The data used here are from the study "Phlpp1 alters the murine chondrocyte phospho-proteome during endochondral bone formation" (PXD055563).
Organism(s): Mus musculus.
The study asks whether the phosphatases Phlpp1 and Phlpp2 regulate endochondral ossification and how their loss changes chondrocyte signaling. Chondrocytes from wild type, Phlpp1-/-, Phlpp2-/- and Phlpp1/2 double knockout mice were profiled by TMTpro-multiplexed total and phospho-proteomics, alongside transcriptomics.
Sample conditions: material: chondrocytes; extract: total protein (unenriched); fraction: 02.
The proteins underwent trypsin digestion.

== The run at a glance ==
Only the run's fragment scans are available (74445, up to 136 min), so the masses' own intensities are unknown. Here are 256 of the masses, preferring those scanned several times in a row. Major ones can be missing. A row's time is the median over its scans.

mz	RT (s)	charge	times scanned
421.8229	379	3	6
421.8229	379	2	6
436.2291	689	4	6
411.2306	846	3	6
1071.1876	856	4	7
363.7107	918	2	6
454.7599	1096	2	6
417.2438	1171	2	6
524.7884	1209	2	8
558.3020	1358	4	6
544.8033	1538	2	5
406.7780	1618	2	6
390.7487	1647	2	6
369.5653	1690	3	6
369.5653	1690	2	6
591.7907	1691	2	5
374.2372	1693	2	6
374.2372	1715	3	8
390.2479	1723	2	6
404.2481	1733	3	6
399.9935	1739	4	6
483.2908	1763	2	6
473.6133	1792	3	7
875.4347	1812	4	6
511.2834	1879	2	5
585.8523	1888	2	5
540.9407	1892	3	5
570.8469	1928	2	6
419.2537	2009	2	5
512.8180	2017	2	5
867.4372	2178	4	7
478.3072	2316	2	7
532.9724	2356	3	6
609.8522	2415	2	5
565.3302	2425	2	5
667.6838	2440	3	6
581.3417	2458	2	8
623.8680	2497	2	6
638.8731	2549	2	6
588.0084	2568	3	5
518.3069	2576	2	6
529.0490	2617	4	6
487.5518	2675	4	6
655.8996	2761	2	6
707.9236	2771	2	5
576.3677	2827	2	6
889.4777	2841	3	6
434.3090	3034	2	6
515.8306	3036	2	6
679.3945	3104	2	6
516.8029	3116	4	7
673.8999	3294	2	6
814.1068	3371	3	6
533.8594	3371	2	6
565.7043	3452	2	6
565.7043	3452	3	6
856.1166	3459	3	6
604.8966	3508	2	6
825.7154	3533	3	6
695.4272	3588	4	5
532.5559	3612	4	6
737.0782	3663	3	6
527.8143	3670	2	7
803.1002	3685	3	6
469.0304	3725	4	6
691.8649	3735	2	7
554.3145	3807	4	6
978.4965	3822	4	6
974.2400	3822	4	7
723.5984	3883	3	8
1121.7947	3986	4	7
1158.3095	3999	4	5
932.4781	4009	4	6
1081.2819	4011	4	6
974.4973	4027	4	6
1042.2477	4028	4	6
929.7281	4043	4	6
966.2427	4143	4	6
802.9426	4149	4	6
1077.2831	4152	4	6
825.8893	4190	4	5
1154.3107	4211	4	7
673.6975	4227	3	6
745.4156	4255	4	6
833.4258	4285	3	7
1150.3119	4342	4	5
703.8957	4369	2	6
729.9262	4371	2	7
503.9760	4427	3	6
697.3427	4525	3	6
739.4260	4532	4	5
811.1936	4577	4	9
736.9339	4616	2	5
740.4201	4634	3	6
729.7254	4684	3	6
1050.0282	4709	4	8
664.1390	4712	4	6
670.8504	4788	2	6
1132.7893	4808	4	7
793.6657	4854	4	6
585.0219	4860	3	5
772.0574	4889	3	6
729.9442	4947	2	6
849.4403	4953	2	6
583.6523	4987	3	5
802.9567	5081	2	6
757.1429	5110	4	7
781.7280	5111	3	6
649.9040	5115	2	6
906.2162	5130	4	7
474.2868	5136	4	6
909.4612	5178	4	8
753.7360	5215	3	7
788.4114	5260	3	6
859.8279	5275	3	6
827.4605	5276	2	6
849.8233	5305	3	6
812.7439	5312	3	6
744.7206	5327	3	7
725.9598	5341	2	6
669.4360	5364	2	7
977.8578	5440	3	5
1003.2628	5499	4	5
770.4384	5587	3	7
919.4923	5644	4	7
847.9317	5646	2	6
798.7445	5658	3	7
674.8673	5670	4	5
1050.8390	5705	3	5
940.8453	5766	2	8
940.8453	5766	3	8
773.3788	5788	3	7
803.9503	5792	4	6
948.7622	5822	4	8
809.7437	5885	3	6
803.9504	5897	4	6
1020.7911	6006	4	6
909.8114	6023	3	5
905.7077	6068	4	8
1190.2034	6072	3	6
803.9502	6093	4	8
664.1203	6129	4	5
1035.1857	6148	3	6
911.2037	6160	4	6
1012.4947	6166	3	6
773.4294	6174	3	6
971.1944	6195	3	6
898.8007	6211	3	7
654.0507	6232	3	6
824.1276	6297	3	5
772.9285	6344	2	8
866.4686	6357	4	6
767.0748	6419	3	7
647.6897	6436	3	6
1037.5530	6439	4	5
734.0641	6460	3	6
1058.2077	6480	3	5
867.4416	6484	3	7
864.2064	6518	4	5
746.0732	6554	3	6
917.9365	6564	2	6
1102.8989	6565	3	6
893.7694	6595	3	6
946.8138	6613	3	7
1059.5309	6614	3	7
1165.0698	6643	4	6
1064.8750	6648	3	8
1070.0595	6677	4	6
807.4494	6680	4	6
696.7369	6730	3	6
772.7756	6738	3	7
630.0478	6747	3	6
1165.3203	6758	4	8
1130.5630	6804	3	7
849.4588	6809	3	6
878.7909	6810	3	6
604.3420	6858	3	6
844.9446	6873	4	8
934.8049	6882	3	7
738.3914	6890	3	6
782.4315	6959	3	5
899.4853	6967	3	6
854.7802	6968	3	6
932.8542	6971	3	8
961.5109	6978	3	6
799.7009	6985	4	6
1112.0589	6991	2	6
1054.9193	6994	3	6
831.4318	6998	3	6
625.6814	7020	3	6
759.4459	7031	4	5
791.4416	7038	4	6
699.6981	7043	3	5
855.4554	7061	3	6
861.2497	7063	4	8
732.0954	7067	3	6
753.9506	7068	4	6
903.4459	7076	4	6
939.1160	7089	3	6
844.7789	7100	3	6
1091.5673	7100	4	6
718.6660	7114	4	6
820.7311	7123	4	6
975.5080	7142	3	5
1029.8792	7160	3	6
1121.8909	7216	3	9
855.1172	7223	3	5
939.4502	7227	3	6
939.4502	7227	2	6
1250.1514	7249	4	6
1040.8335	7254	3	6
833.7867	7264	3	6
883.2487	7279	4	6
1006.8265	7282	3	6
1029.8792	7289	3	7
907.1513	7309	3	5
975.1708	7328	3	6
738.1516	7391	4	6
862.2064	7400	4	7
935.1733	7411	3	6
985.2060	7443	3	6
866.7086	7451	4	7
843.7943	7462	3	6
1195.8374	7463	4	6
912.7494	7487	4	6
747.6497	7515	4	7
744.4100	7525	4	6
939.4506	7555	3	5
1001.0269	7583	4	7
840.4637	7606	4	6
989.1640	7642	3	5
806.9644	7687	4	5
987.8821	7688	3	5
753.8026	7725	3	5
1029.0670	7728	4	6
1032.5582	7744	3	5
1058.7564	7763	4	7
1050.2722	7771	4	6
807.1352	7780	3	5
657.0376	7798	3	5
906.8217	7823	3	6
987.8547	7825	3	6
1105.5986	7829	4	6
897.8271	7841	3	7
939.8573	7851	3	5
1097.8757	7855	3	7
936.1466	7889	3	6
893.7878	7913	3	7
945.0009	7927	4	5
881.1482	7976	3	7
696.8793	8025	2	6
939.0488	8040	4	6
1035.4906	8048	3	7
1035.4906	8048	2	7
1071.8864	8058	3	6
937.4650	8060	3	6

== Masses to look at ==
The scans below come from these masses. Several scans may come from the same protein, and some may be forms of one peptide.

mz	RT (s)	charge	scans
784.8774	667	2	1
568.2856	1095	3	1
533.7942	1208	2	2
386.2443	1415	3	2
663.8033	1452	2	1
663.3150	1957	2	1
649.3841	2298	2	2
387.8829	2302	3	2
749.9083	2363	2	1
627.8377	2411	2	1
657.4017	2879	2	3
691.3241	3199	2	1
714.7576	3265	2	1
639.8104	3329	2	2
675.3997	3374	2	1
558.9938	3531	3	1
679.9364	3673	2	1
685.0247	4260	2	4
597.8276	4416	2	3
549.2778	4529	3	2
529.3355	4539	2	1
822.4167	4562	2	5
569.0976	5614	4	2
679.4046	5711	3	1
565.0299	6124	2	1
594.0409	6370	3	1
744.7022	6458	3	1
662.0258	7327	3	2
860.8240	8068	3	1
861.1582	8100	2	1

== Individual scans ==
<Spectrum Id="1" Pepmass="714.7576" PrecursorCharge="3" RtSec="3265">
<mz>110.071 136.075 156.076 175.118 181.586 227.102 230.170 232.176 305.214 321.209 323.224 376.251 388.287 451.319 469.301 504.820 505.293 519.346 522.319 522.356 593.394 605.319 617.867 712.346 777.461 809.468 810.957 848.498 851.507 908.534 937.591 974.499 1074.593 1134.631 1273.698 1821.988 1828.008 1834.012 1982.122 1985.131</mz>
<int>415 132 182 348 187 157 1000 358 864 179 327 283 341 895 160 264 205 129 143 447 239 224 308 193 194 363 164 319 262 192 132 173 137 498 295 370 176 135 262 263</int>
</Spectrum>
First choice: [+304.2071]-AEK[+304.2071]APEVSEAAK[+304.2071] [0.99]
Fragment assignments: 451.319 y1 +K[+304.2071] | 522.356 y2 +A | 593.394 y3 +A | 809.468 y5 +SE | 908.534 y6 +V | 1134.631 y8 +PE | 376.251 b1 +[+304.2071]-A | 505.293 b2 +E | 937.591 b3 +K[+304.2071] | 469.301 b3²⁺ | 504.820 b4²⁺ +A | 617.867 b6²⁺ +PE | 810.957 b10²⁺ | 305.214 intact tag

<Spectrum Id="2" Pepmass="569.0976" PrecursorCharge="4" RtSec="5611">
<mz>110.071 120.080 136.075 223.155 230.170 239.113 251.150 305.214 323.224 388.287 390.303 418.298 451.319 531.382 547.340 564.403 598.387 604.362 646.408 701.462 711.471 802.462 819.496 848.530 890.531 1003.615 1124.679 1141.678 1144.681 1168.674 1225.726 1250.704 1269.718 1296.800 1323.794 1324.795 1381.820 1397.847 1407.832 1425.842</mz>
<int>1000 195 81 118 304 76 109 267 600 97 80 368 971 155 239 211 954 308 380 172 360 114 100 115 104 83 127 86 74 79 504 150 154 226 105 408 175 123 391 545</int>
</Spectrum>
First choice: [+304.2071]-ELPTVPVQIGSHFLK[+304.2071] [0.70]; something unlisted [0.30]
Fragment assignments: 451.319 y1 +K[+304.2071] | 564.403 y2 +L | 711.471 y3 +F | 848.530 y4 +H | 547.340 b2 +[+304.2071]-EL | 110.071 imm H | 120.080 imm F | 305.214 intact tag

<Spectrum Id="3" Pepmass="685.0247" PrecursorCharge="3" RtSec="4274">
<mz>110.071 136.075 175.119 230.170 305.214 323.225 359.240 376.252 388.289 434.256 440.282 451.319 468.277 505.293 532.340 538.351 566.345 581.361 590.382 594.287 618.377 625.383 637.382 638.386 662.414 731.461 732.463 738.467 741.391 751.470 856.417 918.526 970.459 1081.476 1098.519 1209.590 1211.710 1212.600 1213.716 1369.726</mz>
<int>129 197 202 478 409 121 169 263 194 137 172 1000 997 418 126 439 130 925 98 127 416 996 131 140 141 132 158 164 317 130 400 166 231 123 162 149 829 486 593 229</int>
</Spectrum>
First choice: unassigned

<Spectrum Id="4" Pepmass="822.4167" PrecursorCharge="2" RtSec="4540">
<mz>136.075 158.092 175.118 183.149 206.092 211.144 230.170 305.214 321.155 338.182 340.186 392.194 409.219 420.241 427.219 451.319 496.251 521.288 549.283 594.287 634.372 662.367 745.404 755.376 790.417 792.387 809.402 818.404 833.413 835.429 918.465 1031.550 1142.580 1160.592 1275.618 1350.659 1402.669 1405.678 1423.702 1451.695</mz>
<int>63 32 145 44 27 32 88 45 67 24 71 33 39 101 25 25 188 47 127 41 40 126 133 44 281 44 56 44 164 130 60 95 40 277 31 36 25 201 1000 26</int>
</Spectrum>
First choice: [+304.2071]-DELM[+15.9949]PLESAYR [0.99]
Fragment assignments: 175.118 y1 +R | 338.182 y2 +Y | 409.219 y3 +A | 496.251 y4 +S | 835.429 y7 +PLE | 420.241 b1 +[+304.2071]-D | 549.283 b2 +E | 662.367 b3 +L | 809.402 b4 +M[+15.9949] | 158.092 y1-NH3 | 321.155 y2-NH3 | 392.194 y3-NH3 | 818.404 y7-NH3 | 918.465 y8-CH4SO | 1031.550 y9-CH4SO | 1160.592 y10-CH4SO | 745.404 b4-CH4SO | 1451.695 b10-H2O | 521.288 a2 | 634.372 a3 | 790.417 prec-CH4SO²⁺ | 340.186 internal PLE | 427.219 internal PLES | 136.075 imm Y | 305.214 intact tag

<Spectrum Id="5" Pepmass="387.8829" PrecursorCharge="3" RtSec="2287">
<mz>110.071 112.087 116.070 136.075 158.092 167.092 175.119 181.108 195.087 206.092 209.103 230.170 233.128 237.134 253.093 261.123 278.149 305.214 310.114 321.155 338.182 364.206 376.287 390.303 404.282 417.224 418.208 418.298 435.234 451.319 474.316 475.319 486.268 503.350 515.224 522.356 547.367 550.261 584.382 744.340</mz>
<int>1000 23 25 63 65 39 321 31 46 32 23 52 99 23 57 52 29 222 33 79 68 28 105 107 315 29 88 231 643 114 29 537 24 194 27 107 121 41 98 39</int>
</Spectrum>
First choice: [+304.2071]-LGHDPYR [0.99]
Fragment assignments: 175.119 y1 +R | 338.182 y2 +Y | 435.234 y3 +P | 550.261 y4 +D | 744.340 y6 +GH | 418.298 b1 +[+304.2071]-L | 475.319 b2 +G | 364.206 b4²⁺ +HD | 158.092 y1-NH3 | 321.155 y2-NH3 | 417.224 y3-H2O | 418.208 y3-NH3 | 390.303 a1 | 584.382 a3 | 167.092 internal GH-CO | 195.087 internal GH | 233.128 internal PY-CO | 253.093 internal HD | 261.123 internal PY | 310.114 internal GHD | 110.071 imm H | 112.087 imm R-NH3 | 136.075 imm Y | 305.214 intact tag

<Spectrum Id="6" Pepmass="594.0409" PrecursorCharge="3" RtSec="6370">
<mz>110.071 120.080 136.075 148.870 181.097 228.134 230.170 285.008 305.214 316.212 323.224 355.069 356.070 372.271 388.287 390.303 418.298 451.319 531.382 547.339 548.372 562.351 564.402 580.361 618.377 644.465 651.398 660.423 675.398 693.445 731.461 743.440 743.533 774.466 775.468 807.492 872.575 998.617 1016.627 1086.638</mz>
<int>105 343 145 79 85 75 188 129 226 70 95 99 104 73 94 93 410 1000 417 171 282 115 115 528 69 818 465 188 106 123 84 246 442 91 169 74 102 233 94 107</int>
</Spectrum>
First choice: [+304.2071]-LLLVEGSIAEK[+304.2071] [0.99]
Fragment assignments: 451.319 y1 +K[+304.2071] | 580.361 y2 +E | 651.398 y3 +A | 418.298 b1 +[+304.2071]-L | 531.382 b2 +L | 644.465 b3 +L | 743.533 b4 +V | 872.575 b5 +E | 1016.627 b7 +GS | 562.351 y2-H2O | 998.617 b7-H2O | 390.303 a1 | 305.214 intact tag

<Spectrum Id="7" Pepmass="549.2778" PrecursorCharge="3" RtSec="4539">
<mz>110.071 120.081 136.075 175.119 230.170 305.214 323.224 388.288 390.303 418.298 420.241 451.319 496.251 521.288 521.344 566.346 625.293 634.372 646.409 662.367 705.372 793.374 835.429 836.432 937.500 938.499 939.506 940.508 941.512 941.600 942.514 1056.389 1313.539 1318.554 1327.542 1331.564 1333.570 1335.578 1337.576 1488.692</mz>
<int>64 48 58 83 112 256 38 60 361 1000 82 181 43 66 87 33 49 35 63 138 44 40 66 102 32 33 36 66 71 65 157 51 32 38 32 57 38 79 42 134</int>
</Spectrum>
First choice: [+304.2071]-DELM[+15.9949]PLESAYR as its M+2 isotope [0.65]; something unlisted [0.35]
Fragment assignments: 175.119 y1 +R | 496.251 y4 +SAY | 625.293 y5 +E | 835.429 y7 +PL | 420.241 b1 +[+304.2071]-D | 662.367 b3 +EL | 521.288 a2 | 634.372 a3 | 136.075 imm Y | 305.214 intact tag | 836.432 y7+i

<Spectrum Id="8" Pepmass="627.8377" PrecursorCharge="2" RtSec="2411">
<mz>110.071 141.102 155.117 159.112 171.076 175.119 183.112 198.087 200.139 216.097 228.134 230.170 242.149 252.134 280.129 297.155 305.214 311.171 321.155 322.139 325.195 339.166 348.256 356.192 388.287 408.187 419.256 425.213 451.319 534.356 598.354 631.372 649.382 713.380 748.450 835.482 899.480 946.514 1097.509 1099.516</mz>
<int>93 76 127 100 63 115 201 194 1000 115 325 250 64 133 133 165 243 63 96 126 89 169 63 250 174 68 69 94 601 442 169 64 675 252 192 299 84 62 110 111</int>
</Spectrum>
First choice: NLQSVDM[+15.9949]K[+304.2071] [0.99]
Fragment assignments: 451.319 y1 +K[+304.2071] | 598.354 y2 +M[+15.9949] | 713.380 y3 +D | 899.480 y5 +SV | 228.134 b2 +NL | 356.192 b3 +Q | 534.356 y2-CH4SO | 649.382 y3-CH4SO | 748.450 y4-CH4SO | 835.482 y5-CH4SO | 339.166 b3-NH3 | 425.213 b4-H2O | 200.139 a2 | 305.214 intact tag

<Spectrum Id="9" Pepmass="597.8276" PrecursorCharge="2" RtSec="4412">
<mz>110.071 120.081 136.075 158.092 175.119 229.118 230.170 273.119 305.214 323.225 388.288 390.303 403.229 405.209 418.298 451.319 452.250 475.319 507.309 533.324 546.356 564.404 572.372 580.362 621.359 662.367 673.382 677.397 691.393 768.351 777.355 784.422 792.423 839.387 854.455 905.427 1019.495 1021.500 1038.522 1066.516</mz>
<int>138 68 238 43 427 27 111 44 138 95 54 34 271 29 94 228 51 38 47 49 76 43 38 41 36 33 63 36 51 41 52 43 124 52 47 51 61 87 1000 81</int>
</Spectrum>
First choice: [+304.2071]-LGAMDLDR [0.99]
Fragment assignments: 175.119 y1 +R | 403.229 y3 +LD | 777.355 y7 | 418.298 b1 +[+304.2071]-L | 475.319 b2 +G | 546.356 b3 +A | 677.397 b4 +M | 792.423 b5 +D | 158.092 y1-NH3 | 273.119 y2-NH3 | 390.303 a1 | 305.214 intact tag

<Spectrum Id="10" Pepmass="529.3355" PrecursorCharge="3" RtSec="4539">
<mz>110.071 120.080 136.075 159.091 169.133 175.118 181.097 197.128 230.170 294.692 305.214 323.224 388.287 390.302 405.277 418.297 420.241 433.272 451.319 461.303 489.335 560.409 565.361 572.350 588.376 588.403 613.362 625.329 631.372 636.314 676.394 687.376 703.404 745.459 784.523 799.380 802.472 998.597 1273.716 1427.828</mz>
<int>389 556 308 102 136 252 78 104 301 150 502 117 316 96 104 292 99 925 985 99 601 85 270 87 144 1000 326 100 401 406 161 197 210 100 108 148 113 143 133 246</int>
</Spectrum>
First choice: [+304.2071]-LAVPVVDHK[+304.2071] [0.99]
Fragment assignments: 451.319 y1 +K[+304.2071] | 588.376 y2 +H | 294.692 y2²⁺ | 703.404 y3 +D | 802.472 y4 +V | 998.597 y6 +PV | 418.297 b1 +[+304.2071]-L | 489.335 b2 +A | 588.403 b3 +V | 784.523 b5 +PV | 390.302 a1 | 560.409 a3 | 110.071 imm H | 305.214 intact tag

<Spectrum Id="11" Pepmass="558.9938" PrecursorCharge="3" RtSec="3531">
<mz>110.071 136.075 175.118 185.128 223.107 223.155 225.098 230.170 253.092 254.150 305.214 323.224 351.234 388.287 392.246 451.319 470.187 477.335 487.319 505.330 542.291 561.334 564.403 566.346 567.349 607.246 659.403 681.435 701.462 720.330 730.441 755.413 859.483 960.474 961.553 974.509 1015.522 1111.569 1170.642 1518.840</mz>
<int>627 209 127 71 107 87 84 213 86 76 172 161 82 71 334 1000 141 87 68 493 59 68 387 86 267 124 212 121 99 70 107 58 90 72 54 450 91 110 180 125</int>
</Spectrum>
First choice: [+304.2071]-SLPGAEDHIK[+304.2071] [0.99]
Fragment assignments: 451.319 y1 +K[+304.2071] | 564.403 y2 +I | 701.462 y3 +H | 351.234 y3²⁺ | 1170.642 y8 | 392.246 b1 +[+304.2071]-S | 505.330 b2 +L | 659.403 b4 +PG | 730.441 b5 +A | 859.483 b6 +E | 974.509 b7 +D | 1111.569 b8 +H | 487.319 b2-H2O | 477.335 a2 | 225.098 internal DH-CO | 253.092 internal DH | 470.187 internal PGAED | 607.246 internal PGAEDH | 110.071 imm H | 305.214 intact tag

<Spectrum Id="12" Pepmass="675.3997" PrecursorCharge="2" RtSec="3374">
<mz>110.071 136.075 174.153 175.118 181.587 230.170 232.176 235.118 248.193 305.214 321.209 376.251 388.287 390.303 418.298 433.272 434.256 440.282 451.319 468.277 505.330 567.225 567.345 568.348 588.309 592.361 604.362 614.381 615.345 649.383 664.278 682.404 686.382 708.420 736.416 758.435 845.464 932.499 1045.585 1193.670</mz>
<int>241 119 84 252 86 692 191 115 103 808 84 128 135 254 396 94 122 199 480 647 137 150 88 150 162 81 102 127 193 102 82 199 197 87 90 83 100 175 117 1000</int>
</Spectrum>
First choice: [+304.2071]-LSSGSYK[+304.2071] [0.99]
Fragment assignments: 451.319 y1 +K[+304.2071] | 614.381 y2 +Y | 758.435 y4 +GS | 845.464 y5 +S | 932.499 y6 +S | 418.298 b1 +[+304.2071]-L | 505.330 b2 +S | 592.361 b3 +S | 649.383 b4 +G | 736.416 b5 +S | 390.303 a1 | 708.420 a5 | 136.075 imm Y | 305.214 intact tag

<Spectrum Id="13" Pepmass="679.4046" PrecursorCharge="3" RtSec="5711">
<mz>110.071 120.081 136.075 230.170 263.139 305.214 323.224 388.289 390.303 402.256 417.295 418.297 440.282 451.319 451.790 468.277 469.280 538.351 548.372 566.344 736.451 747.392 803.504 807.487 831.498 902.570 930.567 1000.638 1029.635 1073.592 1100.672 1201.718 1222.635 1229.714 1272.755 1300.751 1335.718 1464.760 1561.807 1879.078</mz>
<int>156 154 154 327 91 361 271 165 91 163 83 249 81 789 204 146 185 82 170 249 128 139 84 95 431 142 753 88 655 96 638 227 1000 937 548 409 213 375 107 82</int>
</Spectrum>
First choice: [+304.2071]-RDAALVVAEAVADK[+304.2071] [0.99]
Fragment assignments: 451.319 y1 +K[+304.2071] | 566.344 y2 +D | 736.451 y4 +VA | 807.487 y5 +A | 831.498 b5 | 930.567 b6 +V | 1029.635 b7 +V | 1100.672 b8 +A | 1229.714 b9 +E | 1300.751 b10 +A | 803.504 a5 | 902.570 a6 | 1201.718 a9 | 1272.755 a10 | 305.214 intact tag

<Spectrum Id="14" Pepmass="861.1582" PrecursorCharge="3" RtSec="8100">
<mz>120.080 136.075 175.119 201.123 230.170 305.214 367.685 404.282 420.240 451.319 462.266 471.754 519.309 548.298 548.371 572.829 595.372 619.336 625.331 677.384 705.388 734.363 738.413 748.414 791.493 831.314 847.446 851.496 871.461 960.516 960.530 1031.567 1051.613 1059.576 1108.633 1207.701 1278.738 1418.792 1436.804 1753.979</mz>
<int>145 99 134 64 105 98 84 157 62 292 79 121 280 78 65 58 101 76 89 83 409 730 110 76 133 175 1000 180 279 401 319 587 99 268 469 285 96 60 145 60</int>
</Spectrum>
First choice: [+304.2071]-DQADLLALGTAVGSILLYSTVR as its M+1 isotope [0.99]
Fragment assignments: 175.119 y1 +R | 462.266 y4 +STV | 625.331 y5 +Y | 738.413 y6 +L | 851.496 y7 +L | 1051.613 y9 +SI | 1108.633 y10 +G | 1207.701 y11 +V | 1278.738 y12 +A | 1436.804 y14 +GT | 420.240 b1 +[+304.2071]-D | 548.298 b2 +Q | 619.336 b3 +A | 734.363 b4 +D | 847.446 b5 +L | 960.530 b6 +L | 1031.567 b7 +A | 1418.792 y14-H2O | 201.123 internal SI | 136.075 imm Y | 305.214 intact tag

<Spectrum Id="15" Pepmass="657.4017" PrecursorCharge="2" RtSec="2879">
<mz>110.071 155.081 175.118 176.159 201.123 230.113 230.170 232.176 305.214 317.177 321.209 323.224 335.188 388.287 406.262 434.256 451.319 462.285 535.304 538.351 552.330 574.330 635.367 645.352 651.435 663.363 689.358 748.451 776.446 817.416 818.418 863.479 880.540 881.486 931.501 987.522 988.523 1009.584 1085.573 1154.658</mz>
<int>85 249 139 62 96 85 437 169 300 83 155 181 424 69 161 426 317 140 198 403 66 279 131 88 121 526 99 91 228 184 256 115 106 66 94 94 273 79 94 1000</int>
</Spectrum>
First choice: [+304.2071]-Q[+0.9840]TGALSK[+304.2071] [0.99]
Fragment assignments: 451.319 y1 +K[+304.2071] | 538.351 y2 +S | 651.435 y3 +L | 880.540 y6 +TGA | 434.256 b1 +[+304.2071]-Q[+0.9840] | 535.304 b2 +T | 663.363 b4 +GA | 776.446 b5 +L | 863.479 b6 +S | 645.352 b4-H2O | 406.262 a1 | 635.367 a4 | 748.451 a5 | 230.113 internal TGA | 305.214 intact tag

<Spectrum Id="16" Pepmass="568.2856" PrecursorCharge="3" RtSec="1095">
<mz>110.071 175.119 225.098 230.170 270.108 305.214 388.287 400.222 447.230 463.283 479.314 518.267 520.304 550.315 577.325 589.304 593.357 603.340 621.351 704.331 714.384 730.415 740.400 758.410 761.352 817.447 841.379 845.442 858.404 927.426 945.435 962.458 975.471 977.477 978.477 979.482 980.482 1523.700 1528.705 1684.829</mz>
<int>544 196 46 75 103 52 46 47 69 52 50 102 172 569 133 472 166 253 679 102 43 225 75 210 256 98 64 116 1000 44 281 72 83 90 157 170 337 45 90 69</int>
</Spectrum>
First choice: [+304.2071]-GTGTHSPGDAAGSQR [0.99]
Fragment assignments: 175.119 y1 +R | 447.230 y4 +GSQ | 518.267 y5 +A | 589.304 y6 +A | 704.331 y7 +D | 761.352 y8 +G | 858.404 y9 +P | 945.435 y10 +S | 463.283 b2 +[+304.2071]-GT | 520.304 b3 +G | 621.351 b4 +T | 758.410 b5 +H | 845.442 b6 +S | 841.379 y9-NH3 | 927.426 y10-H2O | 603.340 b4-H2O | 740.400 b5-H2O | 593.357 a4 | 730.415 a5 | 817.447 a6 | 225.098 internal HS | 270.108 internal PGD | 110.071 imm H | 305.214 intact tag

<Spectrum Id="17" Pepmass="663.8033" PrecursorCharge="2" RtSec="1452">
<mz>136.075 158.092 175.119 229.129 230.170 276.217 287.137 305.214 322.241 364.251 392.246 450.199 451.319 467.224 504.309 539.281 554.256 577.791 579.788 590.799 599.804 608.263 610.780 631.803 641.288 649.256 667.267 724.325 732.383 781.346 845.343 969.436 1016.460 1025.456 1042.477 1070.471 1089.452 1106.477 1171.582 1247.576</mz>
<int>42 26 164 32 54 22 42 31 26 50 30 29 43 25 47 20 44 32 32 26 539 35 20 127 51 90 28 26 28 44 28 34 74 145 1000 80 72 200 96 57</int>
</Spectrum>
First choice: [+304.2071]-SM[+15.9949]M[+15.9949]SSYER [0.90]
Fragment assignments: 175.119 y1 +R | 467.224 y3 +YE | 554.256 y4 +S | 641.288 y5 +S | 392.246 b1 +[+304.2071]-S | 539.281 b2 +M[+15.9949] | 158.092 y1-NH3 | 287.137 y2-NH3 | 450.199 y3-NH3 | 724.325 y6-CH4SO | 364.251 a1 | 631.803 prec-CH4SO²⁺ | 136.075 imm Y | 305.214 intact tag

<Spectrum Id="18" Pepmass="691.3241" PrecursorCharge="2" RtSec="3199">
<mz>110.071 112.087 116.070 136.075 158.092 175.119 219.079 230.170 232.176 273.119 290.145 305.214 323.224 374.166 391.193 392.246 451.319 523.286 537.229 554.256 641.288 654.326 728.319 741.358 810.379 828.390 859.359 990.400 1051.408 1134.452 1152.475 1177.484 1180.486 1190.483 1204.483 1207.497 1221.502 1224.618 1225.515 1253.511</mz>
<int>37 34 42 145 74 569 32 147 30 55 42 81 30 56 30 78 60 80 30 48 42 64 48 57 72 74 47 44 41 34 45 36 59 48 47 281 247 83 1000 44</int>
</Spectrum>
First choice: [+304.2071]-SMMSSYTDR [0.99]
Fragment assignments: 175.119 y1 +R | 290.145 y2 +D | 391.193 y3 +T | 554.256 y4 +Y | 641.288 y5 +S | 728.319 y6 +S | 859.359 y7 +M | 990.400 y8 +M | 392.246 b1 +[+304.2071]-S | 523.286 b2 +M | 654.326 b3 +M | 741.358 b4 +S | 828.390 b5 +S | 158.092 y1-NH3 | 273.119 y2-NH3 | 374.166 y3-NH3 | 537.229 y4-NH3 | 810.379 b5-H2O | 219.079 internal MS | 112.087 imm R-NH3 | 136.075 imm Y | 305.214 intact tag

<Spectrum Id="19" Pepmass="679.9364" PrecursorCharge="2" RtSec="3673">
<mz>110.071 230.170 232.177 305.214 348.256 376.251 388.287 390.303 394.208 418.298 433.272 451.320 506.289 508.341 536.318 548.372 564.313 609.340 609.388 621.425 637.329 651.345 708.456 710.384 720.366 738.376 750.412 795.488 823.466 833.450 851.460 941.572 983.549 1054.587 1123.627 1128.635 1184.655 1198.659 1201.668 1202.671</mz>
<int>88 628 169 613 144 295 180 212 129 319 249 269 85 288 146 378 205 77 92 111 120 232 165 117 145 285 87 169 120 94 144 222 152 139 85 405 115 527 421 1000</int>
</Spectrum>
First choice: [+304.2071]-LPPAQPK[+304.2071] [0.90]
Fragment assignments: 451.320 y1 +K[+304.2071] | 548.372 y2 +P | 941.572 y6 | 418.298 b1 +[+304.2071]-L | 390.303 a1 | 305.214 intact tag
Probable second peptide in the scan: [+304.2071]-AGMSSLK[+304.2071]G/2 at m/z 679.90, with 433.272 b2 | 508.341 y2 | 564.313 b3 | 621.425 y3 | 651.345 b4 | 708.456 y4 | 738.376 b5 | 795.488 y5 | 851.460 b6 | 983.549 y7

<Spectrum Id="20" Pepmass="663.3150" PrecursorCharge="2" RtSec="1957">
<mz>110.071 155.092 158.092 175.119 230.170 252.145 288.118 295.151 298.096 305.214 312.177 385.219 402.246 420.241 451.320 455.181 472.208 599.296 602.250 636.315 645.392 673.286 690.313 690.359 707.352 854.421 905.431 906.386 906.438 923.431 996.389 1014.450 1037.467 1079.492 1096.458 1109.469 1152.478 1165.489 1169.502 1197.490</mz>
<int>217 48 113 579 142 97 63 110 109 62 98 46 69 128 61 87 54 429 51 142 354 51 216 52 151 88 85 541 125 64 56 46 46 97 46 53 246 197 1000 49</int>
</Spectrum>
First choice: [+304.2071]-DSEAFC[+57.0215]HR [0.99]
Fragment assignments: 175.119 y1 +R | 312.177 y2 +H | 472.208 y3 +C[+57.0215] | 690.313 y5 +AF | 906.386 y7 +SE | 420.241 b1 +[+304.2071]-D | 636.315 b3 +SE | 707.352 b4 +A | 854.421 b5 +F | 1014.450 b6 +C[+57.0215] | 158.092 y1-NH3 | 295.151 y2-NH3 | 455.181 y3-NH3 | 602.250 y4-NH3 | 673.286 y5-NH3 | 288.118 internal SEA | 298.096 internal C[+57.0215]H | 110.071 imm H | 305.214 intact tag
Probable second peptide in the scan: [+304.2071]-DSETGENIR/2 at m/z 662.84, with 402.246 y3 | 905.431 y8 | 923.431 b6 | 1037.467 b7

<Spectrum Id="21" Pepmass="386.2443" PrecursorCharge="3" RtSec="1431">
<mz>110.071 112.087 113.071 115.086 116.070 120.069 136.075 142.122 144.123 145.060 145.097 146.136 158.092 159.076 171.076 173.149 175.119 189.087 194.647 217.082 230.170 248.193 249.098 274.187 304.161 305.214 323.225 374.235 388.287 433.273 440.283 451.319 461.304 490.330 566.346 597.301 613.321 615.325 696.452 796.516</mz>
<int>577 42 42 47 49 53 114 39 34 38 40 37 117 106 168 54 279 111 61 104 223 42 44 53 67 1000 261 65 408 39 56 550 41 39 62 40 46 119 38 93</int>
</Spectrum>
First choice: unknown

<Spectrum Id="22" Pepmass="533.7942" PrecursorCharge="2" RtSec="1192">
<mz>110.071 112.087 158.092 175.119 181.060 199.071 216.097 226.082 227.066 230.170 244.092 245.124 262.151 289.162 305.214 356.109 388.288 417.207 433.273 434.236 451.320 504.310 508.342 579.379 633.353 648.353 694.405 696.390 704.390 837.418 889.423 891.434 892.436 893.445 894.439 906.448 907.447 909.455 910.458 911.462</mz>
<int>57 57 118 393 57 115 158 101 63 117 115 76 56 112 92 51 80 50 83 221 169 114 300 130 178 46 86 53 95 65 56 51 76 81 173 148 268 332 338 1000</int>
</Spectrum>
First choice: [+304.2071]-GAAEATSR [0.99]
Fragment assignments: 175.119 y1 +R | 262.151 y2 +S | 434.236 y4 +AT | 433.273 b2 +[+304.2071]-GA | 504.310 b3 +A | 633.353 b4 +E | 704.390 b5 +A | 158.092 y1-NH3 | 245.124 y2-NH3 | 417.207 y4-NH3 | 112.087 imm R-NH3 | 305.214 intact tag

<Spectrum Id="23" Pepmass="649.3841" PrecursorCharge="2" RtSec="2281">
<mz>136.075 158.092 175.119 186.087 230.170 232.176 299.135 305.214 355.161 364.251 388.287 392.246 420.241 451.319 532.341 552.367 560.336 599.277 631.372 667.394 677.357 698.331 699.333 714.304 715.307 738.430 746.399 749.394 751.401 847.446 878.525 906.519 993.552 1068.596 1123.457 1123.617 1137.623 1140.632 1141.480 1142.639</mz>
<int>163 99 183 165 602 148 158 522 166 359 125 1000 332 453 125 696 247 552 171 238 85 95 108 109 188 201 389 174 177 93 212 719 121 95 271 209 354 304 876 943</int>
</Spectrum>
First choice: [+304.2071]-SPAADTK[+304.2071] [0.99]
Fragment assignments: 451.319 y1 +K[+304.2071] | 552.367 y2 +T | 667.394 y3 +D | 738.430 y4 +A | 906.519 y6 +PA | 392.246 b1 +[+304.2071]-S | 560.336 b3 +PA | 631.372 b4 +A | 746.399 b5 +D | 847.446 b6 +T | 364.251 a1 | 532.341 a3 | 355.161 internal PAAD | 305.214 intact tag

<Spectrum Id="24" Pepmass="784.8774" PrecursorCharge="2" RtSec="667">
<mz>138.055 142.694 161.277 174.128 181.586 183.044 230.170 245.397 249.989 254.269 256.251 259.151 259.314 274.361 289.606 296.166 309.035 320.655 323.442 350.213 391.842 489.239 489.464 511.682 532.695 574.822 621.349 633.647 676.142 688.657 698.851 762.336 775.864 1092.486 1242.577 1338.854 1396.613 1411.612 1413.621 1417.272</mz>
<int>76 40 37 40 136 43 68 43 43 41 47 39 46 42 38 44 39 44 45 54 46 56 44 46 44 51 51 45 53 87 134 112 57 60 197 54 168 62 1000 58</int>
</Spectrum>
First choice: [+304.2071]-RC[+57.0215]WNGQGAC[+57.0215]R [0.45]; something unlisted [0.55]
Fragment assignments: 762.336 y7 | 621.349 b2 +[+304.2071]-RC[+57.0215] | 775.864 prec-H2O²⁺

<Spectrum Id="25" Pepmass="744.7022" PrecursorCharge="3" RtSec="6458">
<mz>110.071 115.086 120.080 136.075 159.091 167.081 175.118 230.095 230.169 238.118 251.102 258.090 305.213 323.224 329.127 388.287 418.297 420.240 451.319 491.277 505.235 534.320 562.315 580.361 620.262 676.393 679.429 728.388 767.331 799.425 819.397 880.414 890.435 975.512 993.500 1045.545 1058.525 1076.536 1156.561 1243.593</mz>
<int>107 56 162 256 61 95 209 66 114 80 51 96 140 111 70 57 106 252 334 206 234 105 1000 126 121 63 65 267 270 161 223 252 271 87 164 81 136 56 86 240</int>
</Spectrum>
First choice: [+304.2071]-N[+0.9840]AAPC[+57.0215]AVSYLLFDQSDR [0.99]
Fragment assignments: 175.118 y1 +R | 505.235 y4 +QSD | 620.262 y5 +D | 767.331 y6 +F | 880.414 y7 +L | 993.500 y8 +L | 1156.561 y9 +Y | 1243.593 y10 +S | 420.240 b1 +[+304.2071]-N[+0.9840] | 491.277 b2 +A | 562.315 b3 +A | 819.397 b5 +PC[+57.0215] | 890.435 b6 +A | 1076.536 b8 +VS | 1058.525 b8-H2O | 534.320 a3 | 230.095 internal PC[+57.0215]-CO | 251.102 internal SY | 258.090 internal PC[+57.0215] | 329.127 internal APC[+57.0215] | 120.080 imm F | 136.075 imm Y | 305.213 intact tag

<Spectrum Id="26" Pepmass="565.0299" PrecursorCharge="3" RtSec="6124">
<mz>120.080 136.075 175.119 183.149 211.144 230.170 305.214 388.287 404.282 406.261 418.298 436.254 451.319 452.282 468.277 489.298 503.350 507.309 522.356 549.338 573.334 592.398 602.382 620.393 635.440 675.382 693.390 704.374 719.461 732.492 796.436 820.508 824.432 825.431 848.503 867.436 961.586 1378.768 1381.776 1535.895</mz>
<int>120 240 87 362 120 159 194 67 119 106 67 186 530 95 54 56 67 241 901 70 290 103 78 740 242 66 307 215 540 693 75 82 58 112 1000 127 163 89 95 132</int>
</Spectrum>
First choice: [+304.2071]-TTLVELPIAK[+304.2071] [0.99]
Fragment assignments: 451.319 y1 +K[+304.2071] | 522.356 y2 +A | 635.440 y3 +I | 732.492 y4 +P | 406.261 b1 +[+304.2071]-T | 507.309 b2 +T | 620.393 b3 +L | 719.461 b4 +V | 848.503 b5 +E | 961.586 b6 +L | 489.298 b2-H2O | 602.382 b3-H2O | 592.398 a3 | 820.508 a5 | 183.149 internal LP-CO | 211.144 internal LP | 305.214 intact tag

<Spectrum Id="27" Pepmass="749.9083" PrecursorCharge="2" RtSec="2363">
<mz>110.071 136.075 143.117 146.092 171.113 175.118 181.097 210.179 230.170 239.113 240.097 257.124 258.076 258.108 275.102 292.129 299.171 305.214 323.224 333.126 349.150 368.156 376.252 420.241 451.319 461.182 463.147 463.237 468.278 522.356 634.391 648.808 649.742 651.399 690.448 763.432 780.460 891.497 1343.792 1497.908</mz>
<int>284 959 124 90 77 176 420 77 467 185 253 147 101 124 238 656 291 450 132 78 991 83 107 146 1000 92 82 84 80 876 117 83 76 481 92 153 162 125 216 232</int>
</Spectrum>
First choice: no reliable match

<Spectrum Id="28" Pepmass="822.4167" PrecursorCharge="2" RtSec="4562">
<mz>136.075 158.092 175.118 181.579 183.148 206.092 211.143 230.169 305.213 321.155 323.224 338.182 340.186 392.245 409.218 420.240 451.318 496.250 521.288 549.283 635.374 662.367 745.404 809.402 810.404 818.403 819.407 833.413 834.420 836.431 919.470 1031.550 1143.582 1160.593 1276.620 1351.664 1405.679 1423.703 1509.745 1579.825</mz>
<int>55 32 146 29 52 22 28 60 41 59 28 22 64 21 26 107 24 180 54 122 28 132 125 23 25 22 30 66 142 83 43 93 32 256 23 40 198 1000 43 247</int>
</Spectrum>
The same precursor as scan 4 and at about the same time. Recurring here: that scan's b1, b2, b3, b4, y1, y2, y3 and y4.
First choice: [+304.2071]-DELM[+15.9949]PLESAYR [0.99]
Fragment assignments: 175.118 y1 +R | 338.182 y2 +Y | 409.218 y3 +A | 496.250 y4 +S | 420.240 b1 +[+304.2071]-D | 549.283 b2 +E | 662.367 b3 +L | 809.402 b4 +M[+15.9949] | 158.092 y1-NH3 | 321.155 y2-NH3 | 818.403 y7-NH3 | 1031.550 y9-CH4SO | 1160.593 y10-CH4SO | 745.404 b4-CH4SO | 392.245 a1 | 521.288 a2 | 340.186 internal PLE | 136.075 imm Y | 305.213 intact tag

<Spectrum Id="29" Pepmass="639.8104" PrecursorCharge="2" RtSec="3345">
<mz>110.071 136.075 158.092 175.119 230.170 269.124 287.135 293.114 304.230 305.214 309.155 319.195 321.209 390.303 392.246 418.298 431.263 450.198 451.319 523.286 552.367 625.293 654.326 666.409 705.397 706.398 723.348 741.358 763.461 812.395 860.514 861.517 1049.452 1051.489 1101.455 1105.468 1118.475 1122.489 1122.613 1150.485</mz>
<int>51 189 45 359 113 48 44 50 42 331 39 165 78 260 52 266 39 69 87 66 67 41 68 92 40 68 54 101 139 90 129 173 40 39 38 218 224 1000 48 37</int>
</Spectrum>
First choice: [+304.2071]-SMMSAYER [0.99]
Fragment assignments: 175.119 y1 +R | 625.293 y5 | 392.246 b1 +[+304.2071]-S | 523.286 b2 +M | 654.326 b3 +M | 741.358 b4 +S | 812.395 b5 +A | 158.092 y1-NH3 | 287.135 y2-NH3 | 450.198 y3-NH3 | 723.348 b4-H2O | 136.075 imm Y | 305.214 intact tag

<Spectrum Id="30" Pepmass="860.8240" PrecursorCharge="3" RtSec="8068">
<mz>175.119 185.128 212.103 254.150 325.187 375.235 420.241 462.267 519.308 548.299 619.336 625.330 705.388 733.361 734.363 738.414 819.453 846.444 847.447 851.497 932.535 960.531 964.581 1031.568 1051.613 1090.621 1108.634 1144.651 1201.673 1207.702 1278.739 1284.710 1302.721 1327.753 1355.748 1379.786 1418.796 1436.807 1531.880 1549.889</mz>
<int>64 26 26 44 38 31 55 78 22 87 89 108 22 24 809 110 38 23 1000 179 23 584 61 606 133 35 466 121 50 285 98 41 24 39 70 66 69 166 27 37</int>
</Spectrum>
First choice: [+304.2071]-DQADLLALGTAVGSILLYSTVR [0.99]
Fragment assignments: 175.119 y1 +R | 375.235 y3 +TV | 462.267 y4 +S | 625.330 y5 +Y | 738.414 y6 +L | 851.497 y7 +L | 964.581 y8 +I | 1051.613 y9 +S | 1108.634 y10 +G | 1207.702 y11 +V | 1278.739 y12 +A | 1379.786 y13 +T | 1436.807 y14 +G | 1549.889 y15 +L | 420.241 b1 +[+304.2071]-D | 548.299 b2 +Q | 619.336 b3 +A | 734.363 b4 +D | 847.447 b5 +L | 960.531 b6 +L | 1031.568 b7 +A | 1144.651 b8 +L | 1201.673 b9 +G | 1302.721 b10 +T | 1090.621 y10-H2O | 1418.796 y14-H2O | 1531.880 y15-H2O | 1284.710 b10-H2O | 1355.748 b11-H2O | 819.453 a5 | 932.535 a6 | 185.128 internal LA

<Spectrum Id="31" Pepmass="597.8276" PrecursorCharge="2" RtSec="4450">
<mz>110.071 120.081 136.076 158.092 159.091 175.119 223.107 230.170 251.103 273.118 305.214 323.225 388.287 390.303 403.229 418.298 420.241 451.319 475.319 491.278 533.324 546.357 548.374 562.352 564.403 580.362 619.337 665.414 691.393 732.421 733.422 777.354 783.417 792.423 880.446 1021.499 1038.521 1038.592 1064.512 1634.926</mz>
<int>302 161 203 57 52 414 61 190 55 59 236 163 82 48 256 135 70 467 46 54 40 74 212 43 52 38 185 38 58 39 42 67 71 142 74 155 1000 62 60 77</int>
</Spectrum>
Same precursor as scan 9. Shared peaks include that scan's b1, b2, b3, b5, y1, y3 and y7.
First choice: [+304.2071]-LGAMDLDR [0.98]
Fragment assignments: 175.119 y1 +R | 403.229 y3 +LD | 777.354 y7 | 418.298 b1 +[+304.2071]-L | 475.319 b2 +G | 546.357 b3 +A | 792.423 b5 +MD | 158.092 y1-NH3 | 273.118 y2-NH3 | 390.303 a1 | 305.214 intact tag

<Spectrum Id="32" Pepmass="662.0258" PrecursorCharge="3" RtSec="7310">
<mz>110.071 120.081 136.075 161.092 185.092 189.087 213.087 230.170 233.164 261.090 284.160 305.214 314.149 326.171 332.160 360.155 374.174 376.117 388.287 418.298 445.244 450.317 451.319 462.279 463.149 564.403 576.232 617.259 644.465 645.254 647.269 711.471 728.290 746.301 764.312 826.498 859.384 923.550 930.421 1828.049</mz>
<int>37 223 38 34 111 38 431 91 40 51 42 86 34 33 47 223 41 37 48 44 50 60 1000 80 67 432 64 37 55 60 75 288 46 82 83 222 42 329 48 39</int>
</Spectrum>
First choice: TSISDMELALPDFLK[+304.2071] [0.99]
Fragment assignments: 451.319 y1 +K[+304.2071] | 564.403 y2 +L | 711.471 y3 +F | 826.498 y4 +D | 923.550 y5 +P | 462.279 y5²⁺ | 189.087 b2 +TS | 764.312 b7 | 284.160 b3-H2O | 617.259 b6-H2O | 746.301 b7-H2O | 859.384 b8-H2O | 930.421 b9-H2O | 161.092 a2 | 185.092 internal PD-CO | 213.087 internal PD | 261.090 internal ME | 326.171 internal LPD | 360.155 internal PDF | 374.174 internal MEL | 376.117 internal DME | 463.149 internal SDME | 120.081 imm F | 305.214 intact tag

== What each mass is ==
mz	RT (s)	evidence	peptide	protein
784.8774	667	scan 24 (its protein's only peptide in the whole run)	[+304.2071]-RC[+57.0215]WNGQGAC[+57.0215]R (only a guess)	Defb25, if the peptide is right (rests on one peptide)
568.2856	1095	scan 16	[+304.2071]-GTGTHSPGDAAGSQR	Cox4i2
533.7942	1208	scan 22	[+304.2071]-GAAEATSR	Garre1
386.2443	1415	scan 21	unlabelled	-
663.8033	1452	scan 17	[+304.2071]-SM[+15.9949]M[+15.9949]SSYER	Son
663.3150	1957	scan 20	[+304.2071]-DSEAFC[+57.0215]HR	Crtap
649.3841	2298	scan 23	[+304.2071]-SPAADTK[+304.2071]	Maged2
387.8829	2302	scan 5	[+304.2071]-LGHDPYR	Son
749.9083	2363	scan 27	unlabelled	-
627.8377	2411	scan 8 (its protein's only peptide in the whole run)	NLQSVDM[+15.9949]K[+304.2071]	Cd44 (rests on one peptide)
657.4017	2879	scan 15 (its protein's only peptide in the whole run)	[+304.2071]-Q[+0.9840]TGALSK[+304.2071]	Abcb7 (rests on one peptide)
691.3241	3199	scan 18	[+304.2071]-SMMSSYTDR	Son
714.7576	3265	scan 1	[+304.2071]-AEK[+304.2071]APEVSEAAK[+304.2071]	Maged2
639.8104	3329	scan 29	[+304.2071]-SMMSAYER	Son
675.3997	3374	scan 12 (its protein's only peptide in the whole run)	[+304.2071]-LSSGSYK[+304.2071]	Scaf8 (rests on one peptide)
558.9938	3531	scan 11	[+304.2071]-SLPGAEDHIK[+304.2071]	Crtap
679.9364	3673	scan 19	[+304.2071]-LPPAQPK[+304.2071]	Wdr43
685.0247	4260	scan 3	unlabelled	-
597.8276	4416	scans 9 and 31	[+304.2071]-LGAMDLDR	Wdr43
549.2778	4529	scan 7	[+304.2071]-DELM[+15.9949]PLESAYR as its M+2 isotope (uncertain)	Crtap, if the peptide is right
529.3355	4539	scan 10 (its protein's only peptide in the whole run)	[+304.2071]-LAVPVVDHK[+304.2071]	Trim3 (rests on one peptide)
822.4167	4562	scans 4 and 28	[+304.2071]-DELM[+15.9949]PLESAYR	Crtap
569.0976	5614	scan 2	[+304.2071]-ELPTVPVQIGSHFLK[+304.2071] (uncertain)	Garre1, if the peptide is right
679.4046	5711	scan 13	[+304.2071]-RDAALVVAEAVADK[+304.2071]	Rangap1
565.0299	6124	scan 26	[+304.2071]-TTLVELPIAK[+304.2071]	Son
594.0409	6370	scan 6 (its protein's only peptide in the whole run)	[+304.2071]-LLLVEGSIAEK[+304.2071]	Frzb (rests on one peptide)
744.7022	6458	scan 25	[+304.2071]-N[+0.9840]AAPC[+57.0215]AVSYLLFDQSDR	Crtap
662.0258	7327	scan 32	TSISDMELALPDFLK[+304.2071]	Crtap
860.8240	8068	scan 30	[+304.2071]-DQADLLALGTAVGSILLYSTVR	Wdr43
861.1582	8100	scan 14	[+304.2071]-DQADLLALGTAVGSILLYSTVR as its M+1 isotope	Wdr43

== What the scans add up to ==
- Scans 1 and 23: 2 peptides of Melanoma-associated antigen D1 (Maged2, Q9ER67). These scans cover residues 45-56 and 101-107 of its 616 residues.
- Scans 4, 11, 20, 25, 28 and 32: 5 peptides of Cartilage-associated protein (Crtap, Q9CYD3). These scans cover residues 38-48, 78-85, 189-198, 223-237 and 312-328 of its 400 residues. Scan 7 may belong here too.
- Scans 5, 17, 18, 26 and 29: 5 peptides of Protein SON (Son, Q9QX47). These scans cover residues 285-294, 925-931, 1003-1010, 1027-1034 and 1108-1116 of its 2444 residues.
- Scans 9, 14, 19, 30 and 31: 3 peptides of WD repeat-containing protein 43 (Wdr43, Q6ZQL4). These scans cover residues 92-113, 416-422 and 441-448 of its 677 residues.